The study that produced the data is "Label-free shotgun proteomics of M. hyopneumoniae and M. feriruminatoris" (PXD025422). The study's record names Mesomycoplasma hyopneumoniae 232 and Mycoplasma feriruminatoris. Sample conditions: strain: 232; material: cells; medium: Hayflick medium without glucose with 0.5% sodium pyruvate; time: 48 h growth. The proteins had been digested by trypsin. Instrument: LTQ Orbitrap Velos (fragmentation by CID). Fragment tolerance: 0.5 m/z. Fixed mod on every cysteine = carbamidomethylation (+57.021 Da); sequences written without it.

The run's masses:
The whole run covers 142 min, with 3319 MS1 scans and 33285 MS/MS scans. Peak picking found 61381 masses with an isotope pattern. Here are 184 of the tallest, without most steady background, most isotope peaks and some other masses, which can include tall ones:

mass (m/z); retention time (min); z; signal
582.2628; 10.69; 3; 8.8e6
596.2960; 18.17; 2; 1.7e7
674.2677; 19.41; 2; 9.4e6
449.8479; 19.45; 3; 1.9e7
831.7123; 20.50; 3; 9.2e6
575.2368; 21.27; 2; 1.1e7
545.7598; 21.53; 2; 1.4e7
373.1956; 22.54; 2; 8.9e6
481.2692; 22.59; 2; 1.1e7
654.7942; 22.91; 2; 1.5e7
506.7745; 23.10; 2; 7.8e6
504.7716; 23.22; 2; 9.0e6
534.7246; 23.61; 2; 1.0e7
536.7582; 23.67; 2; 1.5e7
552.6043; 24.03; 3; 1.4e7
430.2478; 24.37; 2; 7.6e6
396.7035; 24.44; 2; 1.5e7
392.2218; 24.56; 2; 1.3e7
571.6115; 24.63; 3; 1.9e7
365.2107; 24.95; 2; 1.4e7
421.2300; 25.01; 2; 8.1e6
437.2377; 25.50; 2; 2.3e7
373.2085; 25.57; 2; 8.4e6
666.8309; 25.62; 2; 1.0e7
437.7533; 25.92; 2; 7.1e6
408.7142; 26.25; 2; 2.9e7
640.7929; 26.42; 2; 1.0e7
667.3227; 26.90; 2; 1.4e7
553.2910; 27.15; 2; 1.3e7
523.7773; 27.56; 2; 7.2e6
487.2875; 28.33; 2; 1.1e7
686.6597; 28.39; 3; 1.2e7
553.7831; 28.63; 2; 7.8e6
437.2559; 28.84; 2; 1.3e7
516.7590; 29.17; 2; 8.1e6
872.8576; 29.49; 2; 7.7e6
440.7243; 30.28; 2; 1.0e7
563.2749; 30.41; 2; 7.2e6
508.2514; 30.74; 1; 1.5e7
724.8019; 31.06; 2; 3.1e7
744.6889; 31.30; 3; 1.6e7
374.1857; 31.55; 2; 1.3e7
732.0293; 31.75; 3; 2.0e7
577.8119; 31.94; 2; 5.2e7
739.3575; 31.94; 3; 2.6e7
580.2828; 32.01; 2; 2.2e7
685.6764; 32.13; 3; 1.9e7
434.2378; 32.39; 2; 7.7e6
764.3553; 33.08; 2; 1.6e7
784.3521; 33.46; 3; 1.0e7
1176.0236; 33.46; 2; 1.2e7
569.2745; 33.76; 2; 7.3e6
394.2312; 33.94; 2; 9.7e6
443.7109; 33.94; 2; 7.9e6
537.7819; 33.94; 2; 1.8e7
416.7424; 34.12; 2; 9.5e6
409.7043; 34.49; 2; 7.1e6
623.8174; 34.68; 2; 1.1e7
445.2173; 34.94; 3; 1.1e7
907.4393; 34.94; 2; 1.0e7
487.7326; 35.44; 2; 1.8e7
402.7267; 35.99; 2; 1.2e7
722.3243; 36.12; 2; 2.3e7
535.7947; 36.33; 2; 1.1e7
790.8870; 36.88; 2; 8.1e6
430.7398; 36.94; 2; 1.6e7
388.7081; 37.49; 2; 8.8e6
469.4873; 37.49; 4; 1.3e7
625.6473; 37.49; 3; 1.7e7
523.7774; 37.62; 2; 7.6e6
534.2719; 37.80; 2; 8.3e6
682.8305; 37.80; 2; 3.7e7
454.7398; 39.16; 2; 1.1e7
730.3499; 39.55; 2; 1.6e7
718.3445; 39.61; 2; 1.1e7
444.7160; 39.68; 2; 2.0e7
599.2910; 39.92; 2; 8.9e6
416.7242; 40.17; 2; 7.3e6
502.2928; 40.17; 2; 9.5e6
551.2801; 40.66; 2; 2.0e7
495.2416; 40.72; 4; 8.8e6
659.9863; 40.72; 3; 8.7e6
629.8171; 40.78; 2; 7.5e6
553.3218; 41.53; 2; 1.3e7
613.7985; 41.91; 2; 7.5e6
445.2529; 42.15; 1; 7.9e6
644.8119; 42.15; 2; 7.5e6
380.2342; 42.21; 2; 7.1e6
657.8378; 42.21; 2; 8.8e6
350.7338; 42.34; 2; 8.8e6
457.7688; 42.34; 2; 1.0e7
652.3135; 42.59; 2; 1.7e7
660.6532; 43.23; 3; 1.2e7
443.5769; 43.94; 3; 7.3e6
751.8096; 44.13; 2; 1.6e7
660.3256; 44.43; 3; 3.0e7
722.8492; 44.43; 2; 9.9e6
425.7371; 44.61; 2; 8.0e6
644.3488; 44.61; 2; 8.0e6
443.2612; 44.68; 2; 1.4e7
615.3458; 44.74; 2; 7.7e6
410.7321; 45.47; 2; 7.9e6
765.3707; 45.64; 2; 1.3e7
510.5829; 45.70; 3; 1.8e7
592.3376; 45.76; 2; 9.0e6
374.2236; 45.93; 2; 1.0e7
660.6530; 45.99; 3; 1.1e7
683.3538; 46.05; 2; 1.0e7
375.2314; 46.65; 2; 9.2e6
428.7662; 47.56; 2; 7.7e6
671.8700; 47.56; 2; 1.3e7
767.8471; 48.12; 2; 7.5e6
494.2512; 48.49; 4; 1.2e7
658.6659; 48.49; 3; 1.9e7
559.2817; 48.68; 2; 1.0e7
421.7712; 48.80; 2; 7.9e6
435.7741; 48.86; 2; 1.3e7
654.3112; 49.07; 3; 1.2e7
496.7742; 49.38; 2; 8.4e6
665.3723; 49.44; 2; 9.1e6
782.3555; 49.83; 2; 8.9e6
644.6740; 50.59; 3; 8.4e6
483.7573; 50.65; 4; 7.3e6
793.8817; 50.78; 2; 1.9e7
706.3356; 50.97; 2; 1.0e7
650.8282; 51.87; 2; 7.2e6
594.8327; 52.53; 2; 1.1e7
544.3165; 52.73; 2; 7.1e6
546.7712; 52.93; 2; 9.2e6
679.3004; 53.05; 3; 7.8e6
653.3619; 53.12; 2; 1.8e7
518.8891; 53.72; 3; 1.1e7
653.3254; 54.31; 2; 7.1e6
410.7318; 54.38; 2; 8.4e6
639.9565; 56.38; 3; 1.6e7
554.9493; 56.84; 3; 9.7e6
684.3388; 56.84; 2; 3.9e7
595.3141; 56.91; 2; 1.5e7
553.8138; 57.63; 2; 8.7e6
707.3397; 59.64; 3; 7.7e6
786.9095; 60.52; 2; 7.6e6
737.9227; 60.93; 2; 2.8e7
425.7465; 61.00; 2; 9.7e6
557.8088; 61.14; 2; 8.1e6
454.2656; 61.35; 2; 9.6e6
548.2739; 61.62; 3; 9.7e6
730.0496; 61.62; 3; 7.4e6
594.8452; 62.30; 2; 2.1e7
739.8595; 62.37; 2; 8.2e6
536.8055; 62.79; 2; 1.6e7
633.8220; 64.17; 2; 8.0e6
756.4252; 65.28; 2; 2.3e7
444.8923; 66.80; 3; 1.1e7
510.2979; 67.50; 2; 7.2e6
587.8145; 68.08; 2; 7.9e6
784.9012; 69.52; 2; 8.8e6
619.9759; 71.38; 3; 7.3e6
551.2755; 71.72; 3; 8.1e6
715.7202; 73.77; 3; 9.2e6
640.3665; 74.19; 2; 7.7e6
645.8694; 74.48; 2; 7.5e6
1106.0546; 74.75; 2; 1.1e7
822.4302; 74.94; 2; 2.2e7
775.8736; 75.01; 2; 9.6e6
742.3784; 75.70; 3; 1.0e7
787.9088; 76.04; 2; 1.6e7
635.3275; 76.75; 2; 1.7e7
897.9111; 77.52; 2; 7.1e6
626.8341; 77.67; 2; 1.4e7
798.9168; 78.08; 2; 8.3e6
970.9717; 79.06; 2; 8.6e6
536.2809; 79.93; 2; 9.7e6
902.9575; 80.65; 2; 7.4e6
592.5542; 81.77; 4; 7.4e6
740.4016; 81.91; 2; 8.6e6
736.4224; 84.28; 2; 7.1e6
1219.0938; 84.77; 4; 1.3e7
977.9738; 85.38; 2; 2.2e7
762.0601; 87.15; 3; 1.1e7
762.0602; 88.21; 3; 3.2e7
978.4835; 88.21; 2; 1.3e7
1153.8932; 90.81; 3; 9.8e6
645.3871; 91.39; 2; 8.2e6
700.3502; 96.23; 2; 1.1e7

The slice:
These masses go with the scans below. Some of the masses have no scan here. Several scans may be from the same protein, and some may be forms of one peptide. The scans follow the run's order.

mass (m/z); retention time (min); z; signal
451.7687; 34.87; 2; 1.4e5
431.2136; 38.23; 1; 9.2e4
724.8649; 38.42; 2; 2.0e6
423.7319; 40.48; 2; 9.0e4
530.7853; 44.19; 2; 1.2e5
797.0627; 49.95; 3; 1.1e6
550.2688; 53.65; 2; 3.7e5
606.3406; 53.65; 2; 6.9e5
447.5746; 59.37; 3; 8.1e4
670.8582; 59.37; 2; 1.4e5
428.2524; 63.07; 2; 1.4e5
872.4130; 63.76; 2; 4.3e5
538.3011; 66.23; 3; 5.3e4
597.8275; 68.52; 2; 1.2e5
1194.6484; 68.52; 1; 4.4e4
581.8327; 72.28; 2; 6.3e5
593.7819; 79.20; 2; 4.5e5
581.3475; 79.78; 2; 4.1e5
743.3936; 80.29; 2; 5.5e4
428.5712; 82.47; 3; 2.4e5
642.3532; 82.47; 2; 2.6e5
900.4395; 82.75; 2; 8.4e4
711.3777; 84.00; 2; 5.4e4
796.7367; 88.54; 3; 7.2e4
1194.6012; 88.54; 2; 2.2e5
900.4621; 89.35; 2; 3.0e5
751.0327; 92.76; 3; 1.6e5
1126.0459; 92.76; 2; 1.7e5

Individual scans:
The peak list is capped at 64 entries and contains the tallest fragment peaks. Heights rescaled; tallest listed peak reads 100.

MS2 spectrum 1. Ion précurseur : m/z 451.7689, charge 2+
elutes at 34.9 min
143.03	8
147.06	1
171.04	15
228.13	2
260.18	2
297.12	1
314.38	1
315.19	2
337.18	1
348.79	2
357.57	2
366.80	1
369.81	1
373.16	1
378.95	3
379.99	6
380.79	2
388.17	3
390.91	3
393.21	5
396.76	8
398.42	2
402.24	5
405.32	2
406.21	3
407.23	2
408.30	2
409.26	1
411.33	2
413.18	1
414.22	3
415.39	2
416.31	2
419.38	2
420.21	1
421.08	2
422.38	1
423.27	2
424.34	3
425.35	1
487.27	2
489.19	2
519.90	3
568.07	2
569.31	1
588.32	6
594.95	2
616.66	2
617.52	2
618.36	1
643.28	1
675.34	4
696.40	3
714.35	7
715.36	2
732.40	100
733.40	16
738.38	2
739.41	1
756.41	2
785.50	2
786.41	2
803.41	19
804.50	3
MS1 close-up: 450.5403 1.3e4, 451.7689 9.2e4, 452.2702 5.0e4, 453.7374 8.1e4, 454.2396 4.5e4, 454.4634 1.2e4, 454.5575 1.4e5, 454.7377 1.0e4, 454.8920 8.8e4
Labelled peaks: 143.03 is a2, 171.04 is b2, 388.17 is a5, 393.21 is y8-H2O++, 402.24 is y8++, 588.32 is y5, 675.34 is y6, 714.35 is y7-H2O, 732.40 is y7, 733.40 is y7 isotope, 756.41 is b8, 803.41 is y8, 804.50 is y8 isotope
First choice: VAGSTNLIK (high)

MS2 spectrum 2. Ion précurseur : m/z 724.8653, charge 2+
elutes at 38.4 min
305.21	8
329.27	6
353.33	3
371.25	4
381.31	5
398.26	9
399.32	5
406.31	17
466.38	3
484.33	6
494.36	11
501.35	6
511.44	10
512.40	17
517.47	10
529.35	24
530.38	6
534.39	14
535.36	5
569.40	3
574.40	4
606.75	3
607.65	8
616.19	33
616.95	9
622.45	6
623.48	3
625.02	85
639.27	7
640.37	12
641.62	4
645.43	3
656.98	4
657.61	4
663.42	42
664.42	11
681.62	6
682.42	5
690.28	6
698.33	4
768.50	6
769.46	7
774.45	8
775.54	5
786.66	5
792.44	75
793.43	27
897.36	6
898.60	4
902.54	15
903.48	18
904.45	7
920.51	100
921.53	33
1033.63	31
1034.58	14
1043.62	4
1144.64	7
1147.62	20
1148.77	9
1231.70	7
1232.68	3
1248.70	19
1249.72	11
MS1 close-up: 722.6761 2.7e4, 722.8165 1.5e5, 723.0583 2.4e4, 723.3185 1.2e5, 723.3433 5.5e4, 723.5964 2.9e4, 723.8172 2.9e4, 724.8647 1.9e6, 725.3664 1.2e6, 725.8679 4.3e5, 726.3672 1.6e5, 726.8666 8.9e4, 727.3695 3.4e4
Labelled peaks: 305.21 is y3, 398.26 is b4-H2O, 406.31 is y4, 501.35 is a5, 511.44 is b5-H2O, 512.40 is b5-NH3, 517.47 is y9++, 529.35 is b5, 530.38 is b5 isotope, 534.39 is y5, 535.36 is y5 isotope, 574.40 is y10++, 625.02 is y11++, 640.37 is b6-NH3, 645.43 is y6-H2O, 663.42 is y6, 664.42 is y6 isotope, 768.50 is b7-H2O, 769.46 is b7-NH3, 774.45 is y7-H2O, 775.54 is y7-H2O isotope, 792.44 is y7, 793.43 is y7 isotope, 902.54 is y8-H2O, 903.48 is y8-NH3, 904.45 is y8-NH3 isotope, 920.51 is y8, 921.53 is y8 isotope, 1033.63 is y9, 1034.58 is y9 isotope, 1043.62 is b9, 1144.64 is b10, 1147.62 is y10, 1148.77 is y10 isotope, 1248.70 is y11, 1249.72 is y11 isotope
First choice: SITNLQEEQTSAK (high)

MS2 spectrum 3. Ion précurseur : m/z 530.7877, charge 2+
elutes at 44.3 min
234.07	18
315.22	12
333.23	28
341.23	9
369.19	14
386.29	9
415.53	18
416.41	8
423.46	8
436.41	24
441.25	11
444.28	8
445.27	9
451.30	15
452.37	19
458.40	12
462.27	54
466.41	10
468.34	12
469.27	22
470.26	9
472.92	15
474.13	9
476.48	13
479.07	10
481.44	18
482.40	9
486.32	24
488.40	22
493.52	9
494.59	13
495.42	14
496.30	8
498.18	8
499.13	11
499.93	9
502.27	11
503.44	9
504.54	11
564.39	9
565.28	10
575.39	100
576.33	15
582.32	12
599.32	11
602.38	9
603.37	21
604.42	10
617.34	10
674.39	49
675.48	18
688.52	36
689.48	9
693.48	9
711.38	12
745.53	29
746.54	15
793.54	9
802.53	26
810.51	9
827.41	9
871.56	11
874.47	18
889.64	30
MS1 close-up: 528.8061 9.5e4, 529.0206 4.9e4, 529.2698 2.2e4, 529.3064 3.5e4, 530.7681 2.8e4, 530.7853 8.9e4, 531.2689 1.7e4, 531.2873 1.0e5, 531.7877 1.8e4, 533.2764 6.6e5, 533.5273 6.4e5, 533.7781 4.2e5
Labelled peaks: 234.07 is y2, 315.22 is y3-H2O, 333.23 is y3, 444.28 is y4-H2O, 445.27 is y4-NH3 or y8++, 462.27 is y4, 469.27 is b5-NH3, 470.26 is b5-NH3 isotope, 486.32 is b5, 575.39 is y5, 576.33 is y5 isotope, 582.32 is b6-NH3, 599.32 is b6, 688.52 is y6, 689.48 is y6 isotope, 711.38 is b7-NH3, 802.53 is y7, 827.41 is b8, 871.56 is y8-H2O, 889.64 is y8
First choice: GNSNILEVSK (high)

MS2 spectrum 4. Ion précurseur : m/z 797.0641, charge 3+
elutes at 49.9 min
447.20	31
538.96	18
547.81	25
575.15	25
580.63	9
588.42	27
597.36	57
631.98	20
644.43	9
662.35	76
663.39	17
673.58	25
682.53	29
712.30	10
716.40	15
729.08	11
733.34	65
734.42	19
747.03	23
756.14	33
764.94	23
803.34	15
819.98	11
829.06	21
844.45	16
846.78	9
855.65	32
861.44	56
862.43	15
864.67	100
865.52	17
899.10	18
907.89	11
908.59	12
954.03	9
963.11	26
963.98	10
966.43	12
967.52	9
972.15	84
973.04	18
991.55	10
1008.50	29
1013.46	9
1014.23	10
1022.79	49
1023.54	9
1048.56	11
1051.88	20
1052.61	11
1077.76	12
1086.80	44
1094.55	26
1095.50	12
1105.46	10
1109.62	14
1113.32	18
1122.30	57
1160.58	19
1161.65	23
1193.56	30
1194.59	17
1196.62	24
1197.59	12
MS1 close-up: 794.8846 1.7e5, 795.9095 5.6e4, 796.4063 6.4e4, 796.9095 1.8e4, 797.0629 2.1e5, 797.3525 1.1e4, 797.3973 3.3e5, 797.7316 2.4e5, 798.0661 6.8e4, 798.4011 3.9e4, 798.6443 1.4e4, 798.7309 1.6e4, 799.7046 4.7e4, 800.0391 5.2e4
Labelled peaks: 447.20 is y4, 547.81 is b10++, 575.15 is y5, 588.42 is b11-H2O++, 597.36 is b11++, 631.98 is b12-H2O++, 662.35 is y6, 663.39 is y6 isotope, 712.30 is y13++, 716.40 is b7, 733.34 is y7, 734.42 is y7 isotope, 764.94 is b14++, 803.34 is b8, 829.06 is b15++, 844.45 is y8-NH3, 855.65 is b16-H2O++, 861.44 is y8, 862.43 is y8 isotope, 864.67 is b16++, 899.10 is b17-H2O++, 907.89 is b17++, 963.11 is b18-H2O++, 966.43 is b9, 967.52 is b9 isotope, 972.15 is b18++, 1008.50 is y9, 1022.79 is b19++, 1086.80 is b20++, 1094.55 is b10, 1095.50 is b10 isotope, 1109.62 is y10, 1122.30 is b21++, 1193.56 is b11, 1194.59 is b11 isotope, 1196.62 is y11, 1197.59 is y11 isotope
First choice: RSLSASNSYQVSTFQASQTQAK (high)

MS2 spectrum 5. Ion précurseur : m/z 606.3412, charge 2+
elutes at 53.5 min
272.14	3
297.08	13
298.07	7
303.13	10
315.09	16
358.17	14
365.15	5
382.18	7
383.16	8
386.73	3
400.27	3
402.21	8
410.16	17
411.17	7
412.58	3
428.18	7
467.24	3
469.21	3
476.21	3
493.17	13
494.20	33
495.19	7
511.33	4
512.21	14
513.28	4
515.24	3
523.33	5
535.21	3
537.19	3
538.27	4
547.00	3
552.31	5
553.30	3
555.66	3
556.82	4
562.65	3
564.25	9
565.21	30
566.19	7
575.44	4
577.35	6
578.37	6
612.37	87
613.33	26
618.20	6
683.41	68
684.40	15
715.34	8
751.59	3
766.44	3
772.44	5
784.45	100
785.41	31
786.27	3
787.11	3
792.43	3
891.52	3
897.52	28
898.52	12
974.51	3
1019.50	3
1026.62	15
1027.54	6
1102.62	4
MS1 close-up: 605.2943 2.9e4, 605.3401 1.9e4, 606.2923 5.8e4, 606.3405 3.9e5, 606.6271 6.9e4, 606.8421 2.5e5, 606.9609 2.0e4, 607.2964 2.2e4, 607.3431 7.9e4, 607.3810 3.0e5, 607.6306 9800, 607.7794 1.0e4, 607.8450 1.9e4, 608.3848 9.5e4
Labelled peaks: 297.08 is b3-H2O, 303.13 is y3, 315.09 is b3, 400.27 is a4, 402.21 is y4, 410.16 is b4-H2O, 428.18 is b4, 511.33 is b5-H2O, 512.21 is b5-NH3, 513.28 is b5-NH3 isotope, 515.24 is y5, 612.37 is y6, 613.33 is y6 isotope, 683.41 is y7, 684.40 is y7 isotope, 766.44 is y8-H2O, 784.45 is y8, 785.41 is y8 isotope, 792.43 is b8-H2O, 891.52 is b9-H2O, 897.52 is y9, 898.52 is y9 isotope, 1019.50 is b11-H2O, 1026.62 is y10, 1027.54 is y10 isotope
First choice: QGEITAPIVGAR (high)

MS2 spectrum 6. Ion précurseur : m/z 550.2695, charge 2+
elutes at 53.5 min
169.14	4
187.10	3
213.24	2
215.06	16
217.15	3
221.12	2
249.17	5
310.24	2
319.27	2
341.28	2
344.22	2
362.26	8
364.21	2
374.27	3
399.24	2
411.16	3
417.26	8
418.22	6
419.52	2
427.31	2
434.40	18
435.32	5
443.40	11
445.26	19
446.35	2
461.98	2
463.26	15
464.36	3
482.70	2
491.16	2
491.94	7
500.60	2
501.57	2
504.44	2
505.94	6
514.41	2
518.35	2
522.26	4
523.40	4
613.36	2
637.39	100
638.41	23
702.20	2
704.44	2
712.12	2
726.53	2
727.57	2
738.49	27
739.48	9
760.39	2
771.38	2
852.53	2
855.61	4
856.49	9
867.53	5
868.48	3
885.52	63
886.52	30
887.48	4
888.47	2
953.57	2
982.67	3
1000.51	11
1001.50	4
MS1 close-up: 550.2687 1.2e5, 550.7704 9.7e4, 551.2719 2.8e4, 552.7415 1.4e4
Labelled peaks: 187.10 is a2, 215.06 is b2, 310.24 is y2, 362.26 is b3, 411.16 is y3, 434.40 is y7-H2O++, 443.40 is y7++, 445.26 is b4-H2O, 446.35 is b4-H2O isotope, 463.26 is b4, 464.36 is b4 isotope, 522.26 is y4-H2O, 637.39 is y5, 638.41 is y5 isotope, 738.49 is y6, 739.48 is y6 isotope, 867.53 is y7-H2O, 885.52 is y7, 886.52 is y7 isotope, 1000.51 is y8, 1001.50 is y8 isotope
First choice: VDFTPETYK (high)

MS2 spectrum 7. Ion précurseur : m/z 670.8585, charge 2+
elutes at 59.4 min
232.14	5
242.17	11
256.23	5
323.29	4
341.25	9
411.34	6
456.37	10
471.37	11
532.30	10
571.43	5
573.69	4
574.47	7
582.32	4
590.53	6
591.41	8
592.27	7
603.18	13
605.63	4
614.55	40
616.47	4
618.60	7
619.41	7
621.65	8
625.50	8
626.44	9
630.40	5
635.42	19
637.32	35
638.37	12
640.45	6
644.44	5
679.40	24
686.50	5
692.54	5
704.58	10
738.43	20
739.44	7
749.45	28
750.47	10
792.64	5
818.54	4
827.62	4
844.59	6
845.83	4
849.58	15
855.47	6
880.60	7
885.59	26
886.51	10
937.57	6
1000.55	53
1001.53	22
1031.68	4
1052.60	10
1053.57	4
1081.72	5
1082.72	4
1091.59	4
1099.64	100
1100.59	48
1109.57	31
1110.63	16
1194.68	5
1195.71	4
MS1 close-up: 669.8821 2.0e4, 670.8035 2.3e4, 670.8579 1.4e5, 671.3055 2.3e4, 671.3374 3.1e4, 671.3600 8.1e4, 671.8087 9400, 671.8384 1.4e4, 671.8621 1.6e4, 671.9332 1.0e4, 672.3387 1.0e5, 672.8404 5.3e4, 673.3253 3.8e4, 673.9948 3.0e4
Relative to scan 6, this peptide measures about 241.18 Da heavier. The peaks in common include scan 6's y3, y5, y6, y7 and y8. Shifted by that mass: scan 6's b2 to 456.37 (b4 here), b4 to 704.58 (b6 here).
Labelled peaks: 242.17 is b2, 323.29 is b3-H2O, 341.25 is b3, 411.34 is y3, 456.37 is b4, 614.55 is y10++, 619.41 is y5-H2O, 637.32 is y5, 638.37 is y5 isotope, 686.50 is b6-H2O, 704.58 is b6, 738.43 is y6, 739.44 is y6 isotope, 885.59 is y7, 886.51 is y7 isotope, 1000.55 is y8, 1001.53 is y8 isotope, 1031.68 is b9, 1081.72 is y9-H2O, 1099.64 is y9, 1100.59 is y9 isotope, 1194.68 is b10, 1195.71 is b10 isotope
First choice: LKVDFTPETYK (high)

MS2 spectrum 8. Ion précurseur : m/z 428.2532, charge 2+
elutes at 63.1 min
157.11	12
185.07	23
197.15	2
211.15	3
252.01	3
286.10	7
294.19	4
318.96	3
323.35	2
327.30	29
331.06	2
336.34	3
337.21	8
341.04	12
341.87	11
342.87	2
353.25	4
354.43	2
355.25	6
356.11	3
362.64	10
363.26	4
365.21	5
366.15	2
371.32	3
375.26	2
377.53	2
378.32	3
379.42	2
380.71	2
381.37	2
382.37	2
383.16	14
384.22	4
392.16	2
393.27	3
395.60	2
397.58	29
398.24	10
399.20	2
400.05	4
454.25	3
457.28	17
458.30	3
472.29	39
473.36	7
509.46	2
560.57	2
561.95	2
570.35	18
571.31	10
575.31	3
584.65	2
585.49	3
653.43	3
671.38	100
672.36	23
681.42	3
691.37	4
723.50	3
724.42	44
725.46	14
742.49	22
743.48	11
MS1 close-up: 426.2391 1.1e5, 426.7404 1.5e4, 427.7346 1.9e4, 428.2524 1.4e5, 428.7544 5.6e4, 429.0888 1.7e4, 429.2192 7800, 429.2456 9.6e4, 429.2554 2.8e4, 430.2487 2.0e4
Labelled peaks: 157.11 is a2, 185.07 is b2, 286.10 is b3, 294.19 is y2, 327.30 is y5-H2O++, 371.32 is a4, 457.28 is y3, 458.30 is y3 isotope, 570.35 is y4, 653.43 is y5-H2O, 671.38 is y5, 672.36 is y5 isotope, 681.42 is a6, 691.37 is b6-H2O, 724.42 is y6-H2O, 725.46 is y6-H2O isotope, 742.49 is y6, 743.48 is y6 isotope
First choice: IATLYFK (fairly high)

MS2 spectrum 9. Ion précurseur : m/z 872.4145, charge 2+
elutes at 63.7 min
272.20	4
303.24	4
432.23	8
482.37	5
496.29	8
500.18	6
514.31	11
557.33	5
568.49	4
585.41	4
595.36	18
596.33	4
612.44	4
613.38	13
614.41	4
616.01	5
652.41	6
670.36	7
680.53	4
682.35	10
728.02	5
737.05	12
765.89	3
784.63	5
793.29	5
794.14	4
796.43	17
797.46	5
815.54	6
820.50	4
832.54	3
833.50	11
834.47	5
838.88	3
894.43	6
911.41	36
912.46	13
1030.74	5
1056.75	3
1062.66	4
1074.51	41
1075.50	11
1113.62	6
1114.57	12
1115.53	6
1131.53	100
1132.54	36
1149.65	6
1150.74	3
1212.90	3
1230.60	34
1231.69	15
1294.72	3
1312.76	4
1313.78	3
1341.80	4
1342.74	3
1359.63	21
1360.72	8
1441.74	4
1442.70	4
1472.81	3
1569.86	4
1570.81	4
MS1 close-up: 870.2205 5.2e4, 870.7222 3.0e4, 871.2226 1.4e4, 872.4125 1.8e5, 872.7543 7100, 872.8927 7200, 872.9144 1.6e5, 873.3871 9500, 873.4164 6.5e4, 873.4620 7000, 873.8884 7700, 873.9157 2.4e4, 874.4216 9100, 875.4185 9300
Labelled peaks: 272.20 is b3, 303.24 is y2, 432.23 is y3, 496.29 is b5-H2O, 514.31 is b5, 585.41 is a6, 595.36 is y4 or b6-H2O, 613.38 is b6, 614.41 is b6 isotope, 616.01 is y10++, 652.41 is b7-H2O, 670.36 is b7, 680.53 is y11++, 682.35 is y5, 737.05 is y12++, 796.43 is y6, 797.46 is y6 isotope, 815.54 is b8-H2O, 833.50 is b8, 834.47 is b8 isotope, 894.43 is y7-NH3, 911.41 is y7, 912.46 is y7 isotope, 1062.66 is b10, 1074.51 is y8, 1075.50 is y8 isotope, 1113.62 is y9-H2O, 1114.57 is y9-NH3, 1115.53 is y9-NH3 isotope, 1131.53 is y9, 1132.54 is y9 isotope, 1149.65 is b11, 1150.74 is b11 isotope, 1230.60 is y10, 1231.69 is y10 isotope, 1294.72 is b12-H2O, 1312.76 is b12, 1313.78 is b12 isotope, 1359.63 is y11, 1360.72 is y11 isotope, 1441.74 is b13, 1442.70 is b13 isotope, 1472.81 is y12, 1569.86 is b14, 1570.81 is b14 isotope
First choice: SAIIEVGYDNSYEQR (high)

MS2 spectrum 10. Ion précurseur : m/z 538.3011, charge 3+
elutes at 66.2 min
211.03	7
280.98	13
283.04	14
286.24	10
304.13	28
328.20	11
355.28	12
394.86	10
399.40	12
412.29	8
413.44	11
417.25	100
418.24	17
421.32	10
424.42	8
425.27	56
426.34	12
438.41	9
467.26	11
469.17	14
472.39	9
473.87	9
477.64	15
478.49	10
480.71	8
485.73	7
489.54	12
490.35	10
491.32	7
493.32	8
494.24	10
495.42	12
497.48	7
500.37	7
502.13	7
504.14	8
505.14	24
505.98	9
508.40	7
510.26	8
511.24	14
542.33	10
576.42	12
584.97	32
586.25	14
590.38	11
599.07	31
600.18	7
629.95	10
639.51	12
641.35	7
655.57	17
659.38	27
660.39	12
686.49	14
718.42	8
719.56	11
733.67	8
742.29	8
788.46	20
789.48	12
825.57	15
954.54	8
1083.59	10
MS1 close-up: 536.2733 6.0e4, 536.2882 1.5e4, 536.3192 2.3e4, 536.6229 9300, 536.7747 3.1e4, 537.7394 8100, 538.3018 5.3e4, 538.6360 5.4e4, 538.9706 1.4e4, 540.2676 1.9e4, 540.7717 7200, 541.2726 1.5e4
Labelled peaks: 304.13 is y2, 355.28 is b3, 394.86 is y6++, 412.29 is b4, 413.44 is b8++, 417.25 is y3, 418.24 is y3 isotope, 497.48 is a5, 508.40 is b5-NH3, 542.33 is b10++, 599.07 is b11++, 629.95 is y11++, 639.51 is b6, 641.35 is y5-H2O, 655.57 is b12++, 659.38 is y5, 660.39 is y5 isotope, 686.49 is y12++, 788.46 is y6, 789.48 is y6 isotope, 825.57 is b8, 954.54 is b9, 1083.59 is b10
First choice: KILGLNGEEEIIER (high)

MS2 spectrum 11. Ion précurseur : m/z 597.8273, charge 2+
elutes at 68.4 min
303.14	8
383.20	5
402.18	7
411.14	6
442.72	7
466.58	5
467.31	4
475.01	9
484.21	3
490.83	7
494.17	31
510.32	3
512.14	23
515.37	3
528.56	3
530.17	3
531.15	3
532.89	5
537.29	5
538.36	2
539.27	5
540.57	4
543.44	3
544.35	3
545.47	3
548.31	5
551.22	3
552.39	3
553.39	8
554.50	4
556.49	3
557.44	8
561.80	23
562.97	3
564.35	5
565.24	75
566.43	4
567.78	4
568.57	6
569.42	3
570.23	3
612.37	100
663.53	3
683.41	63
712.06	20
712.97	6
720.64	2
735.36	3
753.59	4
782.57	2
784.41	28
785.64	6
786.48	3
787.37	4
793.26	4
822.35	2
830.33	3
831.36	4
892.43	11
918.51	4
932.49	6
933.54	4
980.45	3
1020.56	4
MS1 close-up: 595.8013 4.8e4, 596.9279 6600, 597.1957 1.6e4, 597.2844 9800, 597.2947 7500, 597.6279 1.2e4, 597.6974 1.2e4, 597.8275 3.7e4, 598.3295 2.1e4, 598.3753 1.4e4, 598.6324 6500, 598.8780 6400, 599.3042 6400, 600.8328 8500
Against scan 5, the neutral mass is about 17.03 Da lighter. The peaks in common include scan 5's y3, y4, y5, y6, y7 and y8. Moved by the same mass: that scan's b4 to 411.14.
Labelled peaks: 303.14 is y3, 383.20 is a4, 402.18 is y4, 411.14 is b4, 484.21 is a5, 494.17 is b5-H2O, 512.14 is b5, 515.37 is y5, 565.24 is b6-H2O, 566.43 is b6-H2O isotope, 612.37 is y6, 683.41 is y7, 784.41 is y8, 892.43 is b9, 932.49 is b10-NH3, 933.54 is b10-NH3 isotope, 1020.56 is b11
First choice: (pyro)-QGEITAPIVGAR (high)

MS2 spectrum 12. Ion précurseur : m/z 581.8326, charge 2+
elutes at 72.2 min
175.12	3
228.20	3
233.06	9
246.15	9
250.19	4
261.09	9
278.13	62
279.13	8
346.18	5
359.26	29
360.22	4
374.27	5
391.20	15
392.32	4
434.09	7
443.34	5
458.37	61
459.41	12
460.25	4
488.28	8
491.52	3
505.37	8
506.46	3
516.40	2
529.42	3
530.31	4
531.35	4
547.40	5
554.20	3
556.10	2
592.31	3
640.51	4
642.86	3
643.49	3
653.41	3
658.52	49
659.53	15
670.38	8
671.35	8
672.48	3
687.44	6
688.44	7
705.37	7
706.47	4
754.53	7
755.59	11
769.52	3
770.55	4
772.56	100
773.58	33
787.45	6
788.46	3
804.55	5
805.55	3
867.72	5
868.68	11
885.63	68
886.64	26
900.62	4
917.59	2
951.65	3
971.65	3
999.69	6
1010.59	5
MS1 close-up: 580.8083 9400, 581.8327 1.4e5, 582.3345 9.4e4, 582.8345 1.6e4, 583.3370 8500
Labelled peaks: 175.12 is y1, 228.20 is y2-H2O, 246.15 is y2, 250.19 is a2, 261.09 is b2-NH3, 278.13 is b2, 359.26 is y3, 360.22 is y3 isotope, 374.27 is b3-NH3, 391.20 is b3, 392.32 is b3 isotope, 443.34 is y8++, 458.37 is y4, 459.41 is y4 isotope, 488.28 is b4-NH3, 505.37 is b4, 506.46 is b4 isotope, 592.31 is b5, 640.51 is y6-H2O, 658.52 is y6, 659.53 is y6 isotope, 687.44 is b6-H2O, 688.44 is b6-NH3, 705.37 is b6, 706.47 is b6 isotope, 754.53 is y7-H2O, 772.56 is y7, 773.58 is y7 isotope, 787.45 is b7-NH3, 788.46 is b7-NH3 isotope, 804.55 is b7, 805.55 is b7 isotope, 885.63 is y8, 886.64 is y8 isotope, 900.62 is b8-NH3, 917.59 is b8, 971.65 is b9-NH3, 999.69 is y9
First choice: YNINSIVLAR (high)

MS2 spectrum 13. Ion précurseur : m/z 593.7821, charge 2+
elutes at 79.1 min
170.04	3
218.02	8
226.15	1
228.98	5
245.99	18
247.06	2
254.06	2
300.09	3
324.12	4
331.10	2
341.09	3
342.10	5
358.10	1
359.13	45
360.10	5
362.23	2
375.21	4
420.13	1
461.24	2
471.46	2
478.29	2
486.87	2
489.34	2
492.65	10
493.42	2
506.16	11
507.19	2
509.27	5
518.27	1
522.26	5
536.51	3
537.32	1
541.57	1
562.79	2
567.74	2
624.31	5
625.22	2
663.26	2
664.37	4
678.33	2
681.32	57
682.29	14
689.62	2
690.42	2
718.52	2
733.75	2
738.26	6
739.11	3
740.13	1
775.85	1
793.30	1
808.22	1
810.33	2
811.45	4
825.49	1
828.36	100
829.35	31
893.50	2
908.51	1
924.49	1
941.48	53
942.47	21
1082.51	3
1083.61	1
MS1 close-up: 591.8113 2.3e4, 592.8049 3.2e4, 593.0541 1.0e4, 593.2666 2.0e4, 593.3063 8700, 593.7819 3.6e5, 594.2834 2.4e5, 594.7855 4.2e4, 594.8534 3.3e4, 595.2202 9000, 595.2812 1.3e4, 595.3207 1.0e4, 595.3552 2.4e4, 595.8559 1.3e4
Labelled peaks: 218.02 is a2, 228.98 is b2-NH3, 245.99 is b2, 331.10 is a3, 342.10 is b3-NH3, 359.13 is b3, 360.10 is b3 isotope, 362.23 is y3, 471.46 is y8++, 506.16 is b4, 507.19 is b4 isotope, 509.27 is y4, 624.31 is y5, 625.22 is y5 isotope, 663.26 is y6-H2O, 664.37 is y6-NH3, 678.33 is b6, 681.32 is y6, 682.29 is y6 isotope, 811.45 is y7-NH3, 828.36 is y7, 829.35 is y7 isotope, 941.48 is y8, 942.47 is y8 isotope
First choice: NMLFGDFTNK (high)

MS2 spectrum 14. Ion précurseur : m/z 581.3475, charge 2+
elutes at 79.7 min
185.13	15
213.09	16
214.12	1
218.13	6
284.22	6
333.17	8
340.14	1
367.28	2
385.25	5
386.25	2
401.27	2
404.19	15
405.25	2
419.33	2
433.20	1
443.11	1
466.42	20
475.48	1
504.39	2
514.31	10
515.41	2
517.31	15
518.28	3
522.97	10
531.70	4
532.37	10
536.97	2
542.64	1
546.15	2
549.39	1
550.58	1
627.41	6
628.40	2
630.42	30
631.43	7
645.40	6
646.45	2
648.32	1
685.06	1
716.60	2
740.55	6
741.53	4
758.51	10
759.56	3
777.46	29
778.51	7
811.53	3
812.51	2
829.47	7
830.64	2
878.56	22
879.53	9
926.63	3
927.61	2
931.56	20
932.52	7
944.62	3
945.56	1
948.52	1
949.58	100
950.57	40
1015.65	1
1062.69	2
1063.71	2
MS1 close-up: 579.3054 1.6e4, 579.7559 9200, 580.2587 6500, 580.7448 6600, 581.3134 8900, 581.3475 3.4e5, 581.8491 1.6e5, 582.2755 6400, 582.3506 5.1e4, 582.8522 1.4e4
Labelled peaks: 185.13 is a2, 213.09 is b2, 218.13 is y2, 284.22 is b3, 333.17 is y3, 367.28 is b4-H2O, 385.25 is b4, 404.19 is y4, 405.25 is y4 isotope, 466.42 is y9-H2O++, 514.31 is b5-H2O, 515.41 is b5-H2O isotope, 517.31 is y5, 518.28 is y5 isotope, 522.97 is y10-H2O++, 532.37 is b5, 627.41 is b6-H2O, 628.40 is b6-H2O isotope, 630.42 is y6, 631.43 is y6 isotope, 645.40 is b6, 646.45 is b6 isotope, 740.55 is b7-H2O, 741.53 is b7-H2O isotope, 758.51 is b7, 777.46 is y7, 778.51 is y7 isotope, 811.53 is b8-H2O, 829.47 is b8, 830.64 is b8 isotope, 878.56 is y8, 879.53 is y8 isotope, 926.63 is b9-H2O, 927.61 is b9-H2O isotope, 931.56 is y9-H2O, 944.62 is b9, 945.56 is b9 isotope, 949.58 is y9, 950.57 is y9 isotope, 1062.69 is y10, 1063.71 is y10 isotope
First choice: VIATFILADAK (high)

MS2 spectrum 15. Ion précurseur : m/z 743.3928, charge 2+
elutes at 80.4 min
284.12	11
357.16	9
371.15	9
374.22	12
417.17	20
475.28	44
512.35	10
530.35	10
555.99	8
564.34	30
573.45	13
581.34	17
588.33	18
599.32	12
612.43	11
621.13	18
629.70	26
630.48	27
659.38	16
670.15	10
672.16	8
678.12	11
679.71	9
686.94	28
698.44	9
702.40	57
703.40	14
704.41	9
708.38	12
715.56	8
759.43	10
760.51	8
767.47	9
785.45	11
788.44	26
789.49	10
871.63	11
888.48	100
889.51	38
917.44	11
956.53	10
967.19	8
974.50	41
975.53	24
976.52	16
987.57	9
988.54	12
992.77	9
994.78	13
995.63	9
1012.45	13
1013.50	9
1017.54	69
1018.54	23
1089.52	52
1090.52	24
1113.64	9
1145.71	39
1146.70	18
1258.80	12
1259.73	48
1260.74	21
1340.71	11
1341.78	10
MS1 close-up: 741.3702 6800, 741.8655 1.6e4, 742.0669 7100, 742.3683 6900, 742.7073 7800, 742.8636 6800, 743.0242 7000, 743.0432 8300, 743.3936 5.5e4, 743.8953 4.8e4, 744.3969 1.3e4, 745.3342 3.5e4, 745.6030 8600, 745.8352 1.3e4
Relative to scan 10, this peptide measures about 127.11 Da lighter. Shared peaks include scan 10's y3, y5, y6 and y12++. Shifted by that mass: that scan's b6 to 512.35 (b5 here), b8 to 698.44 (b7 here), b10 to 956.53 (b9 here).
Labelled peaks: 284.12 is b3, 417.17 is y3, 512.35 is b5, 530.35 is y4, 630.48 is y11++, 659.38 is y5, 686.94 is y12++, 698.44 is b7, 788.44 is y6, 789.49 is y6 isotope, 917.44 is y7, 956.53 is b9, 974.50 is y8, 975.53 is y8 isotope, 1089.52 is y9, 1090.52 is y9 isotope, 1259.73 is y11, 1260.74 is y11 isotope
First choice: ILGLN(deam)GEEEIIER (high)

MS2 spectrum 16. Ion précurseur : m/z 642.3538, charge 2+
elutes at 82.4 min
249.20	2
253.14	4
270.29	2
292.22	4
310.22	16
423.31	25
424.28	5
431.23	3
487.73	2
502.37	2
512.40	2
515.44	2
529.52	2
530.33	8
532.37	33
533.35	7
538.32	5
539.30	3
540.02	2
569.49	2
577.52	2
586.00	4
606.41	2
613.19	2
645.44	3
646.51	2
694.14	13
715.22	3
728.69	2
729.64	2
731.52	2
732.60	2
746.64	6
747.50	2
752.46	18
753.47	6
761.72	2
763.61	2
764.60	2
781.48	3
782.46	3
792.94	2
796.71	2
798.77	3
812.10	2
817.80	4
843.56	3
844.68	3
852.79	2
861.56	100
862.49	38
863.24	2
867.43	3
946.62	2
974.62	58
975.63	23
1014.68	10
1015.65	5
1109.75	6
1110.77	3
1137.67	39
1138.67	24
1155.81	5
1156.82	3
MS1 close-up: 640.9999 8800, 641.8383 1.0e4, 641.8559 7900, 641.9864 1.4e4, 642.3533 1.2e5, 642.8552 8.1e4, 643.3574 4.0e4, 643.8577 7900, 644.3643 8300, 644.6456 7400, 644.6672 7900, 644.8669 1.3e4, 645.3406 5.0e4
Labelled peaks: 253.14 is b2-NH3, 270.29 is b2, 292.22 is y2-H2O, 310.22 is y2, 423.31 is y3, 424.28 is y3 isotope, 515.44 is b4-NH3, 532.37 is b4, 533.35 is b4 isotope, 538.32 is y4, 586.00 is y9++, 645.44 is b5, 746.64 is b6, 747.50 is b6 isotope, 752.46 is y6, 753.47 is y6 isotope, 843.56 is b7-H2O, 861.56 is b7, 862.49 is b7 isotope, 867.43 is y7, 946.62 is a8, 974.62 is b8, 975.63 is b8 isotope, 1014.68 is y8, 1015.65 is y8 isotope, 1109.75 is a9, 1137.67 is b9, 1138.67 is b9 isotope
First choice: IRFDITDLYK (high)

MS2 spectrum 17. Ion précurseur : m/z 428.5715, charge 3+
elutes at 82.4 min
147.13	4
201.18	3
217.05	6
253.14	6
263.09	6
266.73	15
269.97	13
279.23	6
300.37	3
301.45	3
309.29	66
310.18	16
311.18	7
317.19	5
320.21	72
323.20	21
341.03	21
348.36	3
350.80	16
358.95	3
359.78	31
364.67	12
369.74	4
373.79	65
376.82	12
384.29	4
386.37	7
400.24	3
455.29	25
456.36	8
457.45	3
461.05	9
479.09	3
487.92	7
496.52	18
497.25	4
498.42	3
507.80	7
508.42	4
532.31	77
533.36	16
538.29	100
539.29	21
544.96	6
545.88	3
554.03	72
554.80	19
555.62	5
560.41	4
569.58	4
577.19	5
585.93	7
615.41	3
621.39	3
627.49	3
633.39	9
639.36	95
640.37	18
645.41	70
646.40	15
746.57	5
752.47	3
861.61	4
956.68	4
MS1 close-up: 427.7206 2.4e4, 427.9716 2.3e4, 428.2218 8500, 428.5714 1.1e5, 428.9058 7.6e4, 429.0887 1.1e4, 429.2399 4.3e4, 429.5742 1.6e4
The same neutral mass as scan 16, in a different charge state and at about the same time. The peaks in common include scan 16's b4, b5, b6, y2, y4, y6 and y9++.
Labelled peaks: 147.13 is y1, 253.14 is b2-NH3, 266.73 is b4++, 310.18 is y2, 320.21 is y5++, 323.20 is b5++, 364.67 is b6-H2O++, 373.79 is b6++, 376.82 is y6++, 400.24 is b3-NH3, 487.92 is b8++, 507.80 is y8++, 532.31 is b4, 533.36 is b4 isotope, 538.29 is y4, 539.29 is y4 isotope, 585.93 is y9++, 639.36 is y5, 640.37 is y5 isotope, 645.41 is b5, 646.40 is b5 isotope, 746.57 is b6, 752.47 is y6
First choice: IRFDITDLYK (high)

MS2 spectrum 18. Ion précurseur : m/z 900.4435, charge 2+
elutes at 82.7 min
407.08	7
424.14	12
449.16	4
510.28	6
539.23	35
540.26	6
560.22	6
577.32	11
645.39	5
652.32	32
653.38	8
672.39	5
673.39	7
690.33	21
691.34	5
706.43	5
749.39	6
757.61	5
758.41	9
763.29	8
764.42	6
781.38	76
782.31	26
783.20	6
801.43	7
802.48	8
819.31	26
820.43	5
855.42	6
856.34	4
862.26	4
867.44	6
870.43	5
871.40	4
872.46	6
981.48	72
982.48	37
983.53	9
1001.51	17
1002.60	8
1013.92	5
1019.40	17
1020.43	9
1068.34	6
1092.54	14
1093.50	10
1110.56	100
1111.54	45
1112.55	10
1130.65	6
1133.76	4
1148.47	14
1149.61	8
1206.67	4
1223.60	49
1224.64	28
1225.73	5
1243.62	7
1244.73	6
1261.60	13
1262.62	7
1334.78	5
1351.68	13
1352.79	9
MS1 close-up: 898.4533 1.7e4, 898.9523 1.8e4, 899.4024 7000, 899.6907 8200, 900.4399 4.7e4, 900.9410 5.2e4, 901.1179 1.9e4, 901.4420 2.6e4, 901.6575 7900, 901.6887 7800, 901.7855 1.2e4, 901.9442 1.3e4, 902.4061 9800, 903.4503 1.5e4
Labelled peaks: 407.08 is y3-NH3, 424.14 is y3, 449.16 is b4, 539.23 is y4, 540.26 is y4 isotope, 560.22 is b5-NH3, 577.32 is b5, 652.32 is y5, 653.38 is y5 isotope, 672.39 is b6-H2O, 673.39 is b6-NH3, 690.33 is b6, 691.34 is b6 isotope, 763.29 is y6-H2O, 781.38 is y6, 782.31 is y6 isotope, 801.43 is b7-H2O, 802.48 is b7-NH3, 819.31 is b7, 820.43 is b7 isotope, 981.48 is y8, 982.48 is y8 isotope, 1001.51 is b9-H2O, 1002.60 is b9-H2O isotope, 1019.40 is b9, 1020.43 is b9 isotope, 1092.54 is y9-H2O, 1110.56 is y9, 1111.54 is y9 isotope, 1130.65 is b10-H2O, 1148.47 is b10, 1149.61 is b10 isotope, 1223.60 is y10, 1224.64 is y10 isotope, 1243.62 is b11-H2O, 1261.60 is b11, 1262.62 is b11 isotope, 1351.68 is y11, 1352.79 is y11 isotope
First choice: GLDYQIESIEIDNYK (fairly high)

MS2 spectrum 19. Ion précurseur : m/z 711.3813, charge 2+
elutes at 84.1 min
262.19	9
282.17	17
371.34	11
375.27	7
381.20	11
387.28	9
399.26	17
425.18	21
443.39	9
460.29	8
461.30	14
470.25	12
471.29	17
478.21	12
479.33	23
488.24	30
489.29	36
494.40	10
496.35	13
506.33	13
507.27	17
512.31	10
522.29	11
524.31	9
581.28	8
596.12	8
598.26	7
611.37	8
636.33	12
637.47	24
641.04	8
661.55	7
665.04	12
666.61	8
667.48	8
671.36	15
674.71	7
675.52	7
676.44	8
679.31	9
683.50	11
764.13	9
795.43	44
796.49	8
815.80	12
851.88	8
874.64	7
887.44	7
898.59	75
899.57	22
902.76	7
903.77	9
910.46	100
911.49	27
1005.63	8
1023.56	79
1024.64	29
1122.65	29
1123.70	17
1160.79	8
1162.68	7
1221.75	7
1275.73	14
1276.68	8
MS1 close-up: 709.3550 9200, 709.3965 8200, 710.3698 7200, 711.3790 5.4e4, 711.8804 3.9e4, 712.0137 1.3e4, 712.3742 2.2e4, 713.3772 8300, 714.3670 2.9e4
Labelled peaks: 282.17 is b3-H2O, 371.34 is a4, 399.26 is b4, 494.40 is b5-H2O, 512.31 is b5 or y9++, 522.29 is y4, 611.37 is y11++, 637.47 is y5, 795.43 is y7, 796.49 is y7 isotope, 910.46 is y8, 911.49 is y8 isotope, 1023.56 is y9, 1024.64 is y9 isotope, 1122.65 is y10, 1123.70 is y10 isotope, 1162.68 is b11, 1221.75 is y11, 1275.73 is b12, 1276.68 is b12 isotope
First choice: ISVVLDSADDFIK (high)

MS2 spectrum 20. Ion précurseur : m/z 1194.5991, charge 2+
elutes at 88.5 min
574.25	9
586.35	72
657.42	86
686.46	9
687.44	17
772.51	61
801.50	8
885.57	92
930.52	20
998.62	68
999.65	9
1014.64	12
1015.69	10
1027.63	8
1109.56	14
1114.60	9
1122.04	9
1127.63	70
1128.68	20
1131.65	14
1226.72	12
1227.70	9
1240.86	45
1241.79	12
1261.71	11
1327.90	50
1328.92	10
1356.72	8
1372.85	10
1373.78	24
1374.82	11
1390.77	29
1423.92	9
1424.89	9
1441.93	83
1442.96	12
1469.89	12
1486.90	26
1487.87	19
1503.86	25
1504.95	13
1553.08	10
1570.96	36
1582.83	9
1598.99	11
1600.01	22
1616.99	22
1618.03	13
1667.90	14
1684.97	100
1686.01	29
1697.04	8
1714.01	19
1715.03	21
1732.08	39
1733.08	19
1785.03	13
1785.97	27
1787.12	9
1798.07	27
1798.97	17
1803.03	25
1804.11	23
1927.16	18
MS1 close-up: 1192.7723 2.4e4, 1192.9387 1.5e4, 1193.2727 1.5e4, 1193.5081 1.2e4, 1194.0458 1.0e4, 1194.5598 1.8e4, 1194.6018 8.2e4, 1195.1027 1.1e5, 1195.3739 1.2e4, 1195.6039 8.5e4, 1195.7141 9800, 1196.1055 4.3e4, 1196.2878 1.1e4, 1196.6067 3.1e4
Labelled peaks: 586.35 is y6, 657.42 is y7, 686.46 is b6-H2O, 687.44 is b6-NH3, 772.51 is y8, 801.50 is b7-NH3, 885.57 is y9, 930.52 is b8-NH3, 998.62 is y10, 999.65 is y10 isotope, 1127.63 is y11, 1128.68 is y11 isotope, 1131.65 is b10-NH3, 1240.86 is y12, 1241.79 is y12 isotope, 1261.71 is b11, 1327.90 is y13, 1328.92 is y13 isotope, 1372.85 is b12-H2O, 1373.78 is b12-NH3, 1374.82 is b12-NH3 isotope, 1390.77 is b12, 1423.92 is y14-H2O, 1441.93 is y14, 1442.96 is y14 isotope, 1486.90 is b13-NH3, 1487.87 is b13-NH3 isotope, 1503.86 is b13, 1504.95 is b13 isotope, 1570.96 is y15, 1598.99 is b14-H2O, 1600.01 is b14-NH3, 1616.99 is b14, 1618.03 is b14 isotope, 1667.90 is y16-NH3, 1684.97 is y16, 1686.01 is y16 isotope, 1714.01 is b15-H2O, 1715.03 is b15-H2O isotope, 1732.08 is b15, 1733.08 is b15 isotope, 1785.03 is b16-H2O, 1785.97 is b16-NH3, 1787.12 is b16-NH3 isotope, 1798.07 is y17, 1798.97 is y17 isotope, 1803.03 is b16, 1804.11 is b16 isotope, 1927.16 is y18
First choice: QGIYEINENSLEILDAPSASPK (high)

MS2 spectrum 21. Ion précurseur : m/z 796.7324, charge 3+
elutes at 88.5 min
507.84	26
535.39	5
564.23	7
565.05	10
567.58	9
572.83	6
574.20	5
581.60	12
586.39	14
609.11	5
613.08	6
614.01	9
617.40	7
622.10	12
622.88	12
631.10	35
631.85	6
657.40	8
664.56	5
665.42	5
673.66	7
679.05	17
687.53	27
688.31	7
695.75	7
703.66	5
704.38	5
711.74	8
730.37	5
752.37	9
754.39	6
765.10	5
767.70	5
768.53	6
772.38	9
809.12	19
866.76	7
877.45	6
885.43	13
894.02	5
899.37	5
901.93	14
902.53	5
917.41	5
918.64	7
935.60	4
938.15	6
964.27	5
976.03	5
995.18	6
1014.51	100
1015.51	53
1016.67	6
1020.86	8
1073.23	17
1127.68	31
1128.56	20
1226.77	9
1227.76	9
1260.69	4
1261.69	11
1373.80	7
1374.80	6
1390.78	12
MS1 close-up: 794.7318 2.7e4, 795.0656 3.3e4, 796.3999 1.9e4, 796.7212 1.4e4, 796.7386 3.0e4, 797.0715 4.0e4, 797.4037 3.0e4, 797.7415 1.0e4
Same neutral mass as scan 20, in a different charge state and at about the same time. Shared peaks include that scan's b11, b12, y6, y7, y8, y9 and y11.
Labelled peaks: 586.39 is y6, 631.10 is b11++, 657.40 is y7, 664.56 is y13++, 704.38 is b6, 752.37 is b13++, 754.39 is y8-H2O, 772.38 is y8, 809.12 is b14++, 885.43 is y9, 901.93 is b16++, 964.27 is y18++, 1020.86 is b19-H2O++, 1073.23 is b20++, 1127.68 is y11, 1128.56 is y11 isotope, 1261.69 is b11, 1390.78 is b12
First choice: QGIYEINENSLEILDAPSASPK (fairly high)

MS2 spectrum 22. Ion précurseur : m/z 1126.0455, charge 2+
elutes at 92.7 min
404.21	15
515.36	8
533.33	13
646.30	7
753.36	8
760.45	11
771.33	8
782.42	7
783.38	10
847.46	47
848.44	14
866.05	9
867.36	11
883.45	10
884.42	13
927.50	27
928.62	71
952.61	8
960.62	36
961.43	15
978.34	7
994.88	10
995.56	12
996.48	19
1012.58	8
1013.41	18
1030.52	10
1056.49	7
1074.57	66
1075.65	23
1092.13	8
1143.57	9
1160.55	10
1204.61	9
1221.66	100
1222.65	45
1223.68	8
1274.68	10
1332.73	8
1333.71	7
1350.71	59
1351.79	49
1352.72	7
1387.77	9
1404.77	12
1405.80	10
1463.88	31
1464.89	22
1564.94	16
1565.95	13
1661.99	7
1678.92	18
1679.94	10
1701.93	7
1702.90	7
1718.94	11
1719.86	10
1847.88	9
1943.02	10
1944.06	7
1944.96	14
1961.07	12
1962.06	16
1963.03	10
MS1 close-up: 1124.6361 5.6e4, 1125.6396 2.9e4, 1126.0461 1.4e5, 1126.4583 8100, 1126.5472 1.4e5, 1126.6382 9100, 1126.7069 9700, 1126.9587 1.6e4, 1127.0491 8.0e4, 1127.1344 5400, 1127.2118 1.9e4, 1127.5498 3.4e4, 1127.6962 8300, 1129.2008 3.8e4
Labelled peaks: 404.21 is y4, 515.36 is y5-H2O, 533.33 is y5, 646.30 is y6, 760.45 is y7, 771.33 is b7-NH3, 847.46 is y8, 848.44 is y8 isotope, 883.45 is b8-H2O, 884.42 is b8-NH3, 960.62 is y9, 961.43 is y9 isotope, 1012.58 is b9-H2O, 1013.41 is b9-NH3, 1030.52 is b9, 1056.49 is y10-H2O, 1074.57 is y10, 1075.65 is y10 isotope, 1160.55 is b10-NH3, 1204.61 is y11-NH3, 1221.66 is y11, 1222.65 is y11 isotope, 1332.73 is y12-H2O, 1350.71 is y12, 1351.79 is y12 isotope, 1404.77 is b12, 1405.80 is b12 isotope, 1463.88 is y13, 1464.89 is y13 isotope, 1564.94 is y14, 1565.95 is y14 isotope, 1661.99 is y15-NH3, 1678.92 is y15, 1679.94 is y15 isotope, 1701.93 is b15-NH3, 1702.90 is b15-NH3 isotope, 1718.94 is b15, 1719.86 is b15 isotope, 1847.88 is b16, 1943.02 is b17-H2O, 1961.07 is b17, 1962.06 is b17 isotope
First choice: DNTNQNTLEFNLSNLEIGSK (high)

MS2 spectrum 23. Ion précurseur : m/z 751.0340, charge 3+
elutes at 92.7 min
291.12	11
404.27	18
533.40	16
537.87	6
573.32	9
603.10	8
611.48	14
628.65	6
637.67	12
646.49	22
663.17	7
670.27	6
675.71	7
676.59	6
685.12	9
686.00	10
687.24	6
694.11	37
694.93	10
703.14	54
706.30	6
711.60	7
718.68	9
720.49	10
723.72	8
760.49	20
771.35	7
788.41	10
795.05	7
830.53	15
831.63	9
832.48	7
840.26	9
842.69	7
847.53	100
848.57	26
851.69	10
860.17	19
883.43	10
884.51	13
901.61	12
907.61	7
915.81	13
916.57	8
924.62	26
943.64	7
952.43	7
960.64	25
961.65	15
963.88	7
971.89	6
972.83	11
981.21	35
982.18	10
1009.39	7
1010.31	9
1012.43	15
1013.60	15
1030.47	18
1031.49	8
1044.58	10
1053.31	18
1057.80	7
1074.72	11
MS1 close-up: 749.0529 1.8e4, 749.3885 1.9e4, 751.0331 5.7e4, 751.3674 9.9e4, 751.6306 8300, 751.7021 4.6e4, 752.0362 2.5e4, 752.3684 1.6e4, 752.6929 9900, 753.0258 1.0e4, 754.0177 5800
Same neutral mass as scan 22, in a different charge state and at about the same time. Shared peaks include scan 22's b9, y4, y5, y6, y7, y8, y9 and y10.
Labelled peaks: 291.12 is y3, 404.27 is y4, 533.40 is y5, 537.87 is y10++, 573.32 is b5, 611.48 is y11++, 646.49 is y6, 670.27 is b6-NH3, 694.11 is b12-H2O++, 703.14 is b12++, 760.49 is y7, 771.35 is b7-NH3, 788.41 is b7, 830.53 is y8-NH3, 831.63 is y8-NH3 isotope, 840.26 is y15++, 847.53 is y8, 848.57 is y8 isotope, 860.17 is b15++, 883.43 is b8-H2O, 901.61 is b8, 924.62 is b16++, 943.64 is y9-NH3, 960.64 is y9, 961.65 is y9 isotope, 981.21 is b17++, 1012.43 is b9-H2O, 1030.47 is b9, 1031.49 is b9 isotope, 1053.31 is b19++, 1074.72 is y10
First choice: DNTNQNTLEFNLSNLEIGSK (high)

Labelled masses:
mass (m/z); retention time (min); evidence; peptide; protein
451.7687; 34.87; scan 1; VAGSTNLIK; mhp446
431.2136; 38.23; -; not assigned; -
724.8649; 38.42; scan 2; SITNLQEEQTSAK; mhp446
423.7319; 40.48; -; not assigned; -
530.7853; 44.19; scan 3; GNSNILEVSK; mhp446
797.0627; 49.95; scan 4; RSLSASNSYQVSTFQASQTQAK; mhp446
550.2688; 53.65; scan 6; VDFTPETYK; mhp446
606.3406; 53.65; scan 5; QGEITAPIVGAR; mhp446
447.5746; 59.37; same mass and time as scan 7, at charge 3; LKVDFTPETYK; mhp446
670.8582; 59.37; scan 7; LKVDFTPETYK; mhp446
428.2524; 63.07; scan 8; IATLYFK; mhp446
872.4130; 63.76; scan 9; SAIIEVGYDNSYEQR; mhp446
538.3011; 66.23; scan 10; KILGLNGEEEIIER; mhp446
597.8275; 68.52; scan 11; (pyro)-QGEITAPIVGAR; mhp446
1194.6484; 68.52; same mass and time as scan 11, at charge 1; (pyro)-QGEITAPIVGAR; mhp446
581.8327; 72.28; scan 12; YNINSIVLAR; mhp446
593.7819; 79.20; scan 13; NMLFGDFTNK; mhp446
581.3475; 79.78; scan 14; VIATFILADAK; mhp446
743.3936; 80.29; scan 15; ILGLN(deam)GEEEIIER; mhp446
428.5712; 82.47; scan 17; IRFDITDLYK; mhp446
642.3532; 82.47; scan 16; IRFDITDLYK; mhp446
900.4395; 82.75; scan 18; GLDYQIESIEIDNYK; mhp446
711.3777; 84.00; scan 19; ISVVLDSADDFIK; mhp446
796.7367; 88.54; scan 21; QGIYEINENSLEILDAPSASPK; mhp446
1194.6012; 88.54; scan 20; QGIYEINENSLEILDAPSASPK; mhp446
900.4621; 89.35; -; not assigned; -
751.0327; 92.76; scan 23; DNTNQNTLEFNLSNLEIGSK; mhp446
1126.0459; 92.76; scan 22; DNTNQNTLEFNLSNLEIGSK; mhp446

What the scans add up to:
- Scans 1, 2, 3, 4, 5, 6, 7, 8, 9, 10, 11, 12, 13, 14, 15, 16, 17, 18, 19, 20, 21, 22 and 23: 19 peptides of DUF1410 domain-containing protein (mhp446, Q600K9, Mesomycoplasma hyopneumoniae). These scans cover residues 499-511, 514-529, 662-676, 680-689, 708-731, 766-819, 831-856, 887-930 and 934-955 of its 3834 residues.